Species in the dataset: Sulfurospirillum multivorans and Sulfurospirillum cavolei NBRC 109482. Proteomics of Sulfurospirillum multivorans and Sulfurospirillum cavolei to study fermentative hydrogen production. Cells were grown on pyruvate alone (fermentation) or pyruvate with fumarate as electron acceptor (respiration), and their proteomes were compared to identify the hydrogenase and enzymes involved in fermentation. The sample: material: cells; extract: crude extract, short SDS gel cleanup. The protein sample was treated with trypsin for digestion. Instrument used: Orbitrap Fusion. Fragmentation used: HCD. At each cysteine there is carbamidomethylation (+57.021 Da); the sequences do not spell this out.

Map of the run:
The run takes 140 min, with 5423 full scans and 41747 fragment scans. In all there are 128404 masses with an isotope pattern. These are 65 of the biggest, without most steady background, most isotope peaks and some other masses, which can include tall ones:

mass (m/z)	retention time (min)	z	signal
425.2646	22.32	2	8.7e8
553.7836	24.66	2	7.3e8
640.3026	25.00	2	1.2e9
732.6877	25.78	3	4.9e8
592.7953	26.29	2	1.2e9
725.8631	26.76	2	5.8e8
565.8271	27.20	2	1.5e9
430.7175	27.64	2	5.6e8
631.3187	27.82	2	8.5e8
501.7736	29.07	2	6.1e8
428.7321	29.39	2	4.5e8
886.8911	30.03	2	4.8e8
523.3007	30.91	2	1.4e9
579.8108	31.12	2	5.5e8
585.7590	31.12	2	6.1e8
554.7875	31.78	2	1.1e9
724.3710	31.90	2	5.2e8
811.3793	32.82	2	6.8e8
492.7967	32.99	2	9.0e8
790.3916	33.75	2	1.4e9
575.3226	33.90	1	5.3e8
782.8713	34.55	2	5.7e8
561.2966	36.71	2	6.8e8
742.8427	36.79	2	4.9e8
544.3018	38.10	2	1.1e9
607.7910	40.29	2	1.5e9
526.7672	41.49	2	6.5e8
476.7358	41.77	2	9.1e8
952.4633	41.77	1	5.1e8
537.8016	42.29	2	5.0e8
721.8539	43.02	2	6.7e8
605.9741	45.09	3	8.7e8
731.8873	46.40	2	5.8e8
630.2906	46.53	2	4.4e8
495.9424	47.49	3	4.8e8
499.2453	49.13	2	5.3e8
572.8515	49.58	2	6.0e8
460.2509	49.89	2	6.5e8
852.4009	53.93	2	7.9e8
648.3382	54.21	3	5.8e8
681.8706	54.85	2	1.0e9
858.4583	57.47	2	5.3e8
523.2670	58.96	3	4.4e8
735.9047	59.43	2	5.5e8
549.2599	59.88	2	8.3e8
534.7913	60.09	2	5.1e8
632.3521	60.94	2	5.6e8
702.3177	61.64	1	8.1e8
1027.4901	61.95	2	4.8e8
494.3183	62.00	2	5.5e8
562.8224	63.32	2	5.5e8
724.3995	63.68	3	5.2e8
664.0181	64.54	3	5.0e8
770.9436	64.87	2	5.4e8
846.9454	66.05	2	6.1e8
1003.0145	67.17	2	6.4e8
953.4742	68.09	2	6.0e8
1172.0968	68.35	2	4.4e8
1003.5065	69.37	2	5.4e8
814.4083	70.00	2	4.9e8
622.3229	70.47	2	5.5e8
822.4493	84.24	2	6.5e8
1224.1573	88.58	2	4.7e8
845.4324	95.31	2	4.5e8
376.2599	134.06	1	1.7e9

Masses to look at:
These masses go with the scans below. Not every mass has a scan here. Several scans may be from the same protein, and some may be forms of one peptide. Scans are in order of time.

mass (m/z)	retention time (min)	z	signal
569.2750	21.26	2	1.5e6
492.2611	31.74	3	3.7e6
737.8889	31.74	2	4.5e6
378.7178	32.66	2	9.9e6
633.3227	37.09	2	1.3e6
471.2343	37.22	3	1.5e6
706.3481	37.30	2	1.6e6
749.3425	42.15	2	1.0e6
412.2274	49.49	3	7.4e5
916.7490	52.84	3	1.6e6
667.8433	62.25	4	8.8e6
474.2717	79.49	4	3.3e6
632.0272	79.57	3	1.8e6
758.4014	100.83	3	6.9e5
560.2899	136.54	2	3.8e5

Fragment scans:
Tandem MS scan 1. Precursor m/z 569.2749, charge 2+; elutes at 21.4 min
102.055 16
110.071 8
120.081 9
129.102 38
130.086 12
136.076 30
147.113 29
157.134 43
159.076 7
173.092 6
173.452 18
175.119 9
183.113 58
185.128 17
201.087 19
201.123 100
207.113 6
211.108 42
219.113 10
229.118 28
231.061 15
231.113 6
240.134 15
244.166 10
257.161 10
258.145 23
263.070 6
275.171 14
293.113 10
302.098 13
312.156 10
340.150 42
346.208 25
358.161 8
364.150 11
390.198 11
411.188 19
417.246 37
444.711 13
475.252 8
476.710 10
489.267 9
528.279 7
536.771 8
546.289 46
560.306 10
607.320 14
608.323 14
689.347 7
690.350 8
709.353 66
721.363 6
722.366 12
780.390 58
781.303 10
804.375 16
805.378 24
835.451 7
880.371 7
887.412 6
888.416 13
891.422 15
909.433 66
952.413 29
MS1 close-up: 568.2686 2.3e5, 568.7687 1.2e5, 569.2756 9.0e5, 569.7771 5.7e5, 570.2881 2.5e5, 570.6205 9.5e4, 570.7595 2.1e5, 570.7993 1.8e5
Interpreted peaks: a(1) at 102.055, y(1)-H2O at 129.102, y(1)-NH3 at 130.086, Y immonium at 136.076, y(1) at 147.113, internal-EA-CO at 173.092, internal-EA at 201.087, a(2) at 201.123, b(2)-H2O at 211.108, b(2) at 229.118, y(2)-H2O at 257.161, y(2)-NH3 at 258.145, y(2) at 275.171, internal-YE at 293.113, b(3)-H2O at 340.150, y(3) at 346.208, b(3) at 358.161, internal-EAY at 364.150, b(4)-H2O at 411.188, y(4) at 417.246, y(5)-H2O at 528.279, y(5) at 546.289, y(6) at 709.353, y(7) at 780.390, y(8)-H2O at 891.422, y(8) at 909.433
Candidate: EVEAYEAAQK
Confidence in the match: 99%
From: Aspartate:alanine exchanger (AAEx) family protein (SMUL_0046, A0AA86DWX4)

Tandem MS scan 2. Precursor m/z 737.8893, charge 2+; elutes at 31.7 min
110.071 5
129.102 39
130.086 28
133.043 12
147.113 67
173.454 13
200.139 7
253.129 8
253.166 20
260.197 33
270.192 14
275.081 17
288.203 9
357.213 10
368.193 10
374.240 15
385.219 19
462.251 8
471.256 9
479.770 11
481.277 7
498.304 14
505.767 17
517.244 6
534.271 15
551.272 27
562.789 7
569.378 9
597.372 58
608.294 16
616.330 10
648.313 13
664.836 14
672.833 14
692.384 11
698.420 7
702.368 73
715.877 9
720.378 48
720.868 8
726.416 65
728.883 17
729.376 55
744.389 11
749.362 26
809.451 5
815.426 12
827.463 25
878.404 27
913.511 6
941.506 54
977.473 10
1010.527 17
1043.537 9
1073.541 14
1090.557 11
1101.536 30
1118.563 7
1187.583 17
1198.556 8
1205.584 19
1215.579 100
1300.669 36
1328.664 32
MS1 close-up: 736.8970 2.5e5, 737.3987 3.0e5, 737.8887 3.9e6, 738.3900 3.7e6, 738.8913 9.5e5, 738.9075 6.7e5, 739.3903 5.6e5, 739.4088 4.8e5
Interpreted peaks: y(1)-H2O at 129.102, y(1)-NH3 at 130.086, C(cam) immonium at 133.043, y(1) at 147.113, b(2)-NH3 at 253.166, y(2) at 260.197, b(2) at 270.192, internal-NC at 275.081, y(3)-NH3 at 357.213, b(3)-NH3 at 368.193, y(3) at 374.240, b(3) at 385.219, b(8)-H2O(2+) at 462.251, b(8)(2+) at 471.256, b(4)-NH3 at 481.277, b(4) at 498.304, y(4)-NH3 at 517.244, y(4) at 534.271, b(9)(2+) at 551.272, a(5) at 569.378, b(5) at 597.372, b(10)(2+) at 608.294, y(5) at 648.313, b(11)(2+) at 664.836, y(11)-NH3(2+) at 672.833, a(6) at 698.420, b(6) at 726.416, parent-H2O(2+) at 728.883, parent-NH3(2+) at 729.376, y(6) at 749.362, b(7)-H2O at 809.451, b(7) at 827.463, y(7) at 878.404, a(8) at 913.511, b(8) at 941.506, y(8) at 977.473, a(9) at 1073.541, y(9) at 1090.557, b(9) at 1101.536, y(10)-H2O at 1187.583, b(10)-NH3 at 1198.556, y(10) at 1205.584, b(10) at 1215.579, a(11) at 1300.669, b(11) at 1328.664
Candidate: LRDLVETNCNIK
Confidence in the match: 99%
From: Nucleotidyl-binding protein (SMUL_1968, A0AA86DYG0)
Further peaks fit a co-eluting peptide: SASSVDIAGAPTSPSK, 2+, precursor 737.87. Ions: y(6) at 616.330, y(8) at 744.389, y(9) at 815.426, y(11) at 1043.537

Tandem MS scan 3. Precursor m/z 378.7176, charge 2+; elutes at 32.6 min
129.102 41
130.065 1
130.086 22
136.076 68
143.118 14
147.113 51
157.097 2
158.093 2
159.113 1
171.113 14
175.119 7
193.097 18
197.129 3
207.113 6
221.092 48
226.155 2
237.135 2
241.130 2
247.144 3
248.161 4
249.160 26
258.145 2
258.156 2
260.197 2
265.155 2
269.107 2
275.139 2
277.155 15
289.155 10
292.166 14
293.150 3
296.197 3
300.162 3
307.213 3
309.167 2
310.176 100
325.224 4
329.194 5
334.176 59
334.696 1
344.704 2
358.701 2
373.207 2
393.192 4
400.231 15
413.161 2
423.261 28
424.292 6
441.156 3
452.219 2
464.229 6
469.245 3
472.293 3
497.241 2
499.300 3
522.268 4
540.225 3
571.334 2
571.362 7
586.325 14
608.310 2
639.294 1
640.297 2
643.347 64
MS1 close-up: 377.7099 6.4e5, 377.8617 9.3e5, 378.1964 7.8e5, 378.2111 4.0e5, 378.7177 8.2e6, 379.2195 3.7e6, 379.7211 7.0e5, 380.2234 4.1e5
Interpreted peaks: -
Candidate: unidentified

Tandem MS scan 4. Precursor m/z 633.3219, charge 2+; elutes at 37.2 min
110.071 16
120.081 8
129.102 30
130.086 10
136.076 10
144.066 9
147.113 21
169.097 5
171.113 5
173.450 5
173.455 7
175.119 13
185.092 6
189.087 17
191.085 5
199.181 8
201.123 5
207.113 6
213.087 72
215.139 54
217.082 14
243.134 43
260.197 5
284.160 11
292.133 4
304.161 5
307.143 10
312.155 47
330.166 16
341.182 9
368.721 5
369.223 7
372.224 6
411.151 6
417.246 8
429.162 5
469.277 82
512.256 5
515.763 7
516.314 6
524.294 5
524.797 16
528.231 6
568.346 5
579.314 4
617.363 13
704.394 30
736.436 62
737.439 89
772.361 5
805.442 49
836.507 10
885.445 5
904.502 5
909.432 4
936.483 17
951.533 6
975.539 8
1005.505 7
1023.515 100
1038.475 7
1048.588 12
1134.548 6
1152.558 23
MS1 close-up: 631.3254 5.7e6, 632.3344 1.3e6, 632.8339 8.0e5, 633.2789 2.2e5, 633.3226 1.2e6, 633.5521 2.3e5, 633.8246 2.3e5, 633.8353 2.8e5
Interpreted peaks: y(1) at 175.119, a(2) at 215.139, b(2) at 243.134, y(2) at 304.161, b(3)-H2O at 312.155, b(3) at 330.166, y(3) at 417.246, y(9)(2+) at 512.256, y(4) at 516.314, y(5) at 617.363, y(6) at 704.394, y(7) at 805.442, y(8) at 936.483, y(9)-H2O at 1005.505, y(9) at 1023.515, y(10)-H2O at 1134.548, y(10) at 1152.558
Candidate: IESMTSTVIER
Confidence in the match: 99%
From: Aspartate:alanine exchanger (AAEx) family protein (SMUL_0046, A0AA86DWX4)
Further peaks fit a co-eluting peptide: DTPDVPAVPPQK, 2+, precursor 632.33. Ions: y(1) at 147.113, b(2) at 217.082, y(3) at 372.224, b(4) at 429.162, y(4) at 469.277, b(5) at 528.231, y(5) at 568.346, y(7) at 736.436

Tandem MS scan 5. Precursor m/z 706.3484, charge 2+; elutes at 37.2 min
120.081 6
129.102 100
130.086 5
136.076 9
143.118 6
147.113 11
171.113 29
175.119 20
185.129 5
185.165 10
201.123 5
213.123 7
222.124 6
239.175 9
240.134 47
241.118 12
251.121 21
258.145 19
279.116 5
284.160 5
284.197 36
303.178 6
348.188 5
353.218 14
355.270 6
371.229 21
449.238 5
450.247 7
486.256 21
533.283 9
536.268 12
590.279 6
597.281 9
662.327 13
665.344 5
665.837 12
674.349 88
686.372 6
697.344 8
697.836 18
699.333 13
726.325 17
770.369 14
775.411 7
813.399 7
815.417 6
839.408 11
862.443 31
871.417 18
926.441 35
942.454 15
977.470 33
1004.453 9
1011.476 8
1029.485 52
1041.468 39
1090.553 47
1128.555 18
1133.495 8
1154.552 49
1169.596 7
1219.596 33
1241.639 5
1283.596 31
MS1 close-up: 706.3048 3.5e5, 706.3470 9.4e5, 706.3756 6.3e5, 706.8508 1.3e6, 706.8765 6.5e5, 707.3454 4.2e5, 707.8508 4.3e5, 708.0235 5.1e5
Interpreted peaks: F immonium at 120.081, y(1) at 175.119, b(2)-H2O at 240.134, b(2)-NH3 at 241.118, b(2) at 258.145, y(2) at 303.178, b(3)-H2O at 353.218, b(3) at 371.229, y(3) at 450.247, b(4) at 486.256, y(4)-CH4SO at 533.283, y(4) at 597.281, y(5)-CH4SO at 662.327, parent-CH4SO(2+) at 674.349, b(6) at 686.372, parent-H2O(2+) at 697.344, parent-NH3(2+) at 697.836, y(5) at 726.325, y(6)-CH4SO at 775.411, b(7) at 815.417, y(6) at 839.408, y(7)-CH4SO at 862.443, y(7) at 926.441, y(8)-CH4SO at 977.470, y(8) at 1041.468, y(9)-CH4SO at 1090.553, y(9) at 1154.552, y(10)-CH4SO at 1219.596, y(10) at 1283.596
Candidate: KEIDSLEM(+15.99)FQR
Confidence in the match: 99%
From: Nucleotidyl-binding protein (SMUL_1968, A0AA86DYG0)

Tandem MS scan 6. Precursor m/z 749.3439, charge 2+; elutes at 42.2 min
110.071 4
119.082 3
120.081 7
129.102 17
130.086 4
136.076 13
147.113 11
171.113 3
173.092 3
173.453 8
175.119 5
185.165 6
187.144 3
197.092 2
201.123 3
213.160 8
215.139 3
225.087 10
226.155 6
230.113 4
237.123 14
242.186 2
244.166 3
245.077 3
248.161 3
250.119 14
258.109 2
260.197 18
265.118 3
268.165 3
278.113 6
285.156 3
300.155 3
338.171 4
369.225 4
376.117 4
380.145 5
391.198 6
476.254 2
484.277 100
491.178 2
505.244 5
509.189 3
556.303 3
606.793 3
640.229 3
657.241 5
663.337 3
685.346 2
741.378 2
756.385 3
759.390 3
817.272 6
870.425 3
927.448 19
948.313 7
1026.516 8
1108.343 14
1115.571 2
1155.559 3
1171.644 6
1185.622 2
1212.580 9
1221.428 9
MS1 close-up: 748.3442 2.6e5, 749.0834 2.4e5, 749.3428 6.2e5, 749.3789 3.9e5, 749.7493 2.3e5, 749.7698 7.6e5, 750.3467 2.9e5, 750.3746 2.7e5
Interpreted peaks: -
Candidate: no confident match

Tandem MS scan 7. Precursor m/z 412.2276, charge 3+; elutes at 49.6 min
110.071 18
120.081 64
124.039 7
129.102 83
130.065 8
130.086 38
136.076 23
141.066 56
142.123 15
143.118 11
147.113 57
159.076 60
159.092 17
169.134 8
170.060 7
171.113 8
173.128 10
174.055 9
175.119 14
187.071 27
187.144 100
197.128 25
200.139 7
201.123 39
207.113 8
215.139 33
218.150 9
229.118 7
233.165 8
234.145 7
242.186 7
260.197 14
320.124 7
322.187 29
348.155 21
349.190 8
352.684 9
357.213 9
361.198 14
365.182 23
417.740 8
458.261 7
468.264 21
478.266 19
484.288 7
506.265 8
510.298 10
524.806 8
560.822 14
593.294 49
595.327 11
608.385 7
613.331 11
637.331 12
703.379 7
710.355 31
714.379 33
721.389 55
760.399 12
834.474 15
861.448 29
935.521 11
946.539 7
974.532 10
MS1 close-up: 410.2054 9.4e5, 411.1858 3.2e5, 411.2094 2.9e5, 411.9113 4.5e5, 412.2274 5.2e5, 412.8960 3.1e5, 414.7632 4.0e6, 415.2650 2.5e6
Interpreted peaks: -
Candidate: no confident match

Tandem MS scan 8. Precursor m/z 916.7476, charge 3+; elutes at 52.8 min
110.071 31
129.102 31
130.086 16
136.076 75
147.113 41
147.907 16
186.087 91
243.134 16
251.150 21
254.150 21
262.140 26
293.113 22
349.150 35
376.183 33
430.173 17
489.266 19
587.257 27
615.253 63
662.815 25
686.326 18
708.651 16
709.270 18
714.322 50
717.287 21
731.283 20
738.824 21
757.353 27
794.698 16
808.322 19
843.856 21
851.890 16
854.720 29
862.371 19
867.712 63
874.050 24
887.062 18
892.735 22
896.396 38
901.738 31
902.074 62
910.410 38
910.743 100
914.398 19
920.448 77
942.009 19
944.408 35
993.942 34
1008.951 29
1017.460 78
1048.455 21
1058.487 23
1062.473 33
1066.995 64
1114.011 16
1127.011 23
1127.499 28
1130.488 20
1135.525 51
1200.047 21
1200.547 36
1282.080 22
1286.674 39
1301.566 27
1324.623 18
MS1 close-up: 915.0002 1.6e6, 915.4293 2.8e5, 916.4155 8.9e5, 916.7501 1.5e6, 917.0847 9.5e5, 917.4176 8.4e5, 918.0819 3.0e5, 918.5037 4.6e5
Interpreted peaks: -
Candidate: no reliable match

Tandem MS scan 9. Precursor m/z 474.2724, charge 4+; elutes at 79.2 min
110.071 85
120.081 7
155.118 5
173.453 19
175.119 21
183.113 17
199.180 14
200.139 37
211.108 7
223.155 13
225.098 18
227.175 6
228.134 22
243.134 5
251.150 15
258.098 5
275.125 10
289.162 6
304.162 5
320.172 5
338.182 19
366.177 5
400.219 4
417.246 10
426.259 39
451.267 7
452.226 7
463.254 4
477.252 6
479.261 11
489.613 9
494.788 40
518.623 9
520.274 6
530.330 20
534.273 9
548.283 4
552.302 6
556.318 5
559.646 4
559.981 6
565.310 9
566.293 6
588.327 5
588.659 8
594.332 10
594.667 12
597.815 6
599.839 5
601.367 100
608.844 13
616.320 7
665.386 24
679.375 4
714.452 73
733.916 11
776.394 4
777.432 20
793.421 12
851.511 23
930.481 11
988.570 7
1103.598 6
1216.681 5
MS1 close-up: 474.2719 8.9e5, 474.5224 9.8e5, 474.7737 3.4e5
Interpreted peaks: H immonium at 110.071, y(1) at 175.119, internal-LI-CO at 199.180, a(2) at 200.139, b(2)-NH3 at 211.108, internal-HL-CO at 223.155, internal-SH at 225.098, internal-LI at 227.175, b(2) at 228.134, internal-LE at 243.134, internal-HL at 251.150, internal-HH at 275.125, y(2) at 304.162, internal-LSH-H2O at 320.172, internal-LSH at 338.182, internal-IDH at 366.177, y(3)-NH3 at 400.219, y(3) at 417.246, y(7)(2+) at 426.259, internal-LSHL at 451.267, internal-NLSH at 452.226, internal-HLID at 479.261, y(12)(3+) at 489.613, y(8)(2+) at 494.788, y(13)(3+) at 518.623, y(4) at 530.330, b(5)-NH3 at 548.283, y(9)(2+) at 552.302, y(14)(3+) at 556.318, b(5) at 565.310, y(15)(3+) at 594.332, y(15)(3+) iso1 at 594.667, y(10)-H2O(2+) at 599.839, y(5) at 601.367, y(10)(2+) at 608.844, y(11)(2+) at 665.386, y(6) at 714.452, y(12)(2+) at 733.916, y(13)(2+) at 777.432, y(7) at 851.511, y(8) at 988.570, y(9) at 1103.598, y(10) at 1216.681
Candidate: INLSHLIDHHIALLER
Confidence in the match: 99%
From: Nucleotidyl-binding protein (SMUL_1968, A0AA86DYG0)

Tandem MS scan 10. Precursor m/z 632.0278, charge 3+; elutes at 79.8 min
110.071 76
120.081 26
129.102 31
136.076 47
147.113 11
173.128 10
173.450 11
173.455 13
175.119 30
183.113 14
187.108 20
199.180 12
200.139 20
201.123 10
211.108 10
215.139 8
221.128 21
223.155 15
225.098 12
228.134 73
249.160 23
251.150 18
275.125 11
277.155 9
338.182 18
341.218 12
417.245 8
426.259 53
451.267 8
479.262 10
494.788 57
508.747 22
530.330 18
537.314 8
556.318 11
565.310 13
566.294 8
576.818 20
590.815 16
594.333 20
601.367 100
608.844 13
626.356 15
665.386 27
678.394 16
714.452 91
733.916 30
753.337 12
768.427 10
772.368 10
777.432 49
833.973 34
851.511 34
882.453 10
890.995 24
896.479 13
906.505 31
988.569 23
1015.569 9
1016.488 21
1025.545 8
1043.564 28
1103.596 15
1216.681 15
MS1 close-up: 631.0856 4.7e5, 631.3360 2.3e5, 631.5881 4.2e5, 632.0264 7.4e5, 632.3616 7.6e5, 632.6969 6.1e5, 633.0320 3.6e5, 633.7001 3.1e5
Same neutral mass as scan 9, at another charge. Recurring here: that scan's y(9), y(10), y(10)(2+), y(11)(2+), y(12)(2+), y(13)(2+), y(14)(3+) and y(15)(3+).
Interpreted peaks: H immonium at 110.071, internal-LS-CO at 173.128, y(1) at 175.119, internal-LS-H2O at 183.113, a(2) at 200.139, internal-LS at 201.123, b(2)-NH3 at 211.108, internal-HL-CO at 223.155, internal-SH at 225.098, b(2) at 228.134, internal-HL at 251.150, internal-HH at 275.125, internal-LSH at 338.182, b(3) at 341.218, y(3) at 417.245, y(7)(2+) at 426.259, internal-LSHL at 451.267, internal-HLID at 479.262, y(8)(2+) at 494.788, y(4) at 530.330, a(5) at 537.314, y(14)(3+) at 556.318, b(5) at 565.310, b(10)(2+) at 590.815, y(15)(3+) at 594.333, y(5) at 601.367, y(10)(2+) at 608.844, parent-NH3(3+) at 626.356, y(11)(2+) at 665.386, b(6) at 678.394, y(6) at 714.452, y(12)(2+) at 733.916, y(13)-H2O(2+) at 768.427, y(13)(2+) at 777.432, y(14)(2+) at 833.973, y(7) at 851.511, y(15)(2+) at 890.995, b(8) at 906.505, y(8) at 988.569, a(9) at 1015.569, b(9)-H2O at 1025.545, b(9) at 1043.564, y(9) at 1103.596, y(10) at 1216.681
Candidate: INLSHLIDHHIALLER
Confidence in the match: 99%
From: Nucleotidyl-binding protein (SMUL_1968, A0AA86DYG0)

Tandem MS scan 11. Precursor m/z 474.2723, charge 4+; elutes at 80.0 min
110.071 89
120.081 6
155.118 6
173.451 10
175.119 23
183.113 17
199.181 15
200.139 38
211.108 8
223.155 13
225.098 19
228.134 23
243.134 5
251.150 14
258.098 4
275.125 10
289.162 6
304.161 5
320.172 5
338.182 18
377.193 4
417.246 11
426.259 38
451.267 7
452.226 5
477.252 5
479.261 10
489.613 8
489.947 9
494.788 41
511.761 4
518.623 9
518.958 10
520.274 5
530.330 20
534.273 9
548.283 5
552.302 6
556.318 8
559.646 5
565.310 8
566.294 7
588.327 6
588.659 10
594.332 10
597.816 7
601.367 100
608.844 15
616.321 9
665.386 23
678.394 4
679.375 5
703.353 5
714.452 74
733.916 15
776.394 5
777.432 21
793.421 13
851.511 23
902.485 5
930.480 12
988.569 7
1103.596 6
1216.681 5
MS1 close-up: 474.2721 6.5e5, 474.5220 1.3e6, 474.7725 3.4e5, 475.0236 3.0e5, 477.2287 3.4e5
Same precursor as scan 9. Shared peaks include scan 9's y(10)(2+), y(11)(2+), y(12)(2+), y(12)(3+), y(13)(2+), y(13)(3+), y(14)(3+) and y(15)(3+).
Interpreted peaks: H immonium at 110.071, y(1) at 175.119, a(2) at 200.139, b(2)-NH3 at 211.108, internal-HL-CO at 223.155, internal-SH at 225.098, b(2) at 228.134, internal-LE at 243.134, internal-HL at 251.150, internal-HH at 275.125, y(2) at 304.161, internal-LSH-H2O at 320.172, internal-LSH at 338.182, y(3) at 417.246, y(7)(2+) at 426.259, internal-LSHL at 451.267, internal-NLSH at 452.226, internal-HLID at 479.261, y(12)(3+) at 489.613, y(12)(3+) iso1 at 489.947, y(8)(2+) at 494.788, y(13)(3+) at 518.623, y(13)(3+) iso1 at 518.958, y(4) at 530.330, b(5)-NH3 at 548.283, y(9)(2+) at 552.302, y(14)(3+) at 556.318, b(5) at 565.310, y(15)(3+) at 594.332, y(5) at 601.367, y(10)(2+) at 608.844, y(11)(2+) at 665.386, b(6) at 678.394, y(6) at 714.452, y(12)(2+) at 733.916, y(13)(2+) at 777.432, y(7) at 851.511, y(8) at 988.569, y(9) at 1103.596, y(10) at 1216.681
Candidate: INLSHLIDHHIALLER
Confidence in the match: 99%
From: Nucleotidyl-binding protein (SMUL_1968, A0AA86DYG0)

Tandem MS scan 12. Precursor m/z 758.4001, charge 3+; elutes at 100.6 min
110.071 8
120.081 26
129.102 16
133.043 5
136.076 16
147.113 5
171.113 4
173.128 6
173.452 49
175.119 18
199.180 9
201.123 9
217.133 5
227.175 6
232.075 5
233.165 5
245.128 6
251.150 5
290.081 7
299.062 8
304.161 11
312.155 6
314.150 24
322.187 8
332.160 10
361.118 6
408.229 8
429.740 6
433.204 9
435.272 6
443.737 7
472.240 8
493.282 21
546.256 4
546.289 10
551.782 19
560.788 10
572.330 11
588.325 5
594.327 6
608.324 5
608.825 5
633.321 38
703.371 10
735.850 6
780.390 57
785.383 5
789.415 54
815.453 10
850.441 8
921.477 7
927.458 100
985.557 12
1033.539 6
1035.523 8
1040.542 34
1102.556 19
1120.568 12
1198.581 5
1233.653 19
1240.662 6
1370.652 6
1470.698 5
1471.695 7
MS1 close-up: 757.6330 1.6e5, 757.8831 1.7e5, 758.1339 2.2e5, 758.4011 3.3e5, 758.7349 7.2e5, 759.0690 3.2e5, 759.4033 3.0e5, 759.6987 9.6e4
Interpreted peaks: F immonium at 120.081, internal-GI at 171.113, internal-SL-CO at 173.128, y(1) at 175.119, internal-LI-CO at 199.180, internal-SL at 201.123, internal-PF-CO at 217.133, internal-LI at 227.175, internal-PF at 245.128, y(2) at 304.161, internal-PFS-H2O at 314.150, internal-PFS at 332.160, internal-IFF at 408.229, y(3) at 433.204, b(8)(2+) at 443.737, internal-KDEV at 472.240, y(4) at 546.289, b(10)-H2O(2+) at 551.782, b(10)(2+) at 560.788, b(11)-H2O(2+) at 608.324, b(11)-H2O(2+) iso1 at 608.825, y(5) at 633.321, y(6) at 780.390, b(7) at 789.415, y(7) at 927.458, b(9) at 1033.539, y(8) at 1040.542, b(10)-H2O at 1102.556, b(10) at 1120.568, b(11) at 1233.653, y(10) at 1240.662
Candidate: FGIKDEVPFSLIFFSLEER
Confidence in the match: 99%
From: Nucleotidyl-binding protein (SMUL_1968, A0AA86DYG0)
Further peaks fit a co-eluting peptide: LHSHLLNIGLACEVTGNYNAFMHIFR, 4+, precursor 757.63. Ions: b(2) at 251.150, y(2) at 322.187, y(3) at 435.272, y(4) at 572.330, b(5) at 588.325, y(5) at 703.371, b(7) at 815.453, y(6) at 850.441, y(7) at 921.477, b(9) at 985.557, y(8) at 1035.523, y(9) at 1198.581, y(12) at 1470.698

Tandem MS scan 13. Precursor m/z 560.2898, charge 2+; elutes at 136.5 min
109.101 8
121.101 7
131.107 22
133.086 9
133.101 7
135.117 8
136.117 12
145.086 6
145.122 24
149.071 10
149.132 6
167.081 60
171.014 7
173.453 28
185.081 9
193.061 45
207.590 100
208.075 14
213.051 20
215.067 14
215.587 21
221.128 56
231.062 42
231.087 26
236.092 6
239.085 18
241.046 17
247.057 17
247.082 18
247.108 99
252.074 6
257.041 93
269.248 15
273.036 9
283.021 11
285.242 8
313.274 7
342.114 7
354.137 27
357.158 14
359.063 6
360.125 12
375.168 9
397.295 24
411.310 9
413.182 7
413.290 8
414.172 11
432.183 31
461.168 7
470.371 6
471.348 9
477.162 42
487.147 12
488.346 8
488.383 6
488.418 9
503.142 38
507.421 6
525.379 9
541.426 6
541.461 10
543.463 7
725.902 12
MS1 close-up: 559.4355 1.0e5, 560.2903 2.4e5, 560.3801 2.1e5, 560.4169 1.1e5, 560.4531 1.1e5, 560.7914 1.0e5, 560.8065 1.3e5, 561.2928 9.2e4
Interpreted peaks: -
Candidate: no peptide assigned

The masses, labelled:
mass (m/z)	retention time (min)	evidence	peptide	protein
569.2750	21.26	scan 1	EVEAYEAAQK	Aspartate:alanine exchanger (AAEx) family protein (A0AA86DWX4)
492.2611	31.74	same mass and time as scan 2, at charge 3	LRDLVETNCNIK	Nucleotidyl-binding protein (A0AA86DYG0)
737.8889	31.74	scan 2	LRDLVETNCNIK	Nucleotidyl-binding protein (A0AA86DYG0)
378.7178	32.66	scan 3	unknown	-
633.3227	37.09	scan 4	IESMTSTVIER	Aspartate:alanine exchanger (AAEx) family protein (A0AA86DWX4)
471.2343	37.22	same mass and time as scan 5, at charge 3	KEIDSLEM(+15.99)FQR	Nucleotidyl-binding protein (A0AA86DYG0)
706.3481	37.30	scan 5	KEIDSLEM(+15.99)FQR	Nucleotidyl-binding protein (A0AA86DYG0)
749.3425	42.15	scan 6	unknown	-
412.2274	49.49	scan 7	unknown	-
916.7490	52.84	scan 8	unknown	-
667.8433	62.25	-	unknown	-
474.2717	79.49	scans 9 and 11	INLSHLIDHHIALLER	Nucleotidyl-binding protein (A0AA86DYG0)
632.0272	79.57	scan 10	INLSHLIDHHIALLER	Nucleotidyl-binding protein (A0AA86DYG0)
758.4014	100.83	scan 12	FGIKDEVPFSLIFFSLEER	Nucleotidyl-binding protein (A0AA86DYG0)
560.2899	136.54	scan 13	unknown	-

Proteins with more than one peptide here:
- Scans 1 and 4: 2 peptides of Aspartate:alanine exchanger (AAEx) family protein (SMUL_0046, A0AA86DWX4). These scans cover residues 171-180 and 208-218 of its 528 residues.
- Scans 2, 5, 9, 10, 11 and 12: 4 peptides of Nucleotidyl-binding protein (SMUL_1968, A0AA86DYG0). These scans cover residues 9-54 and 117-128 of its 133 residues.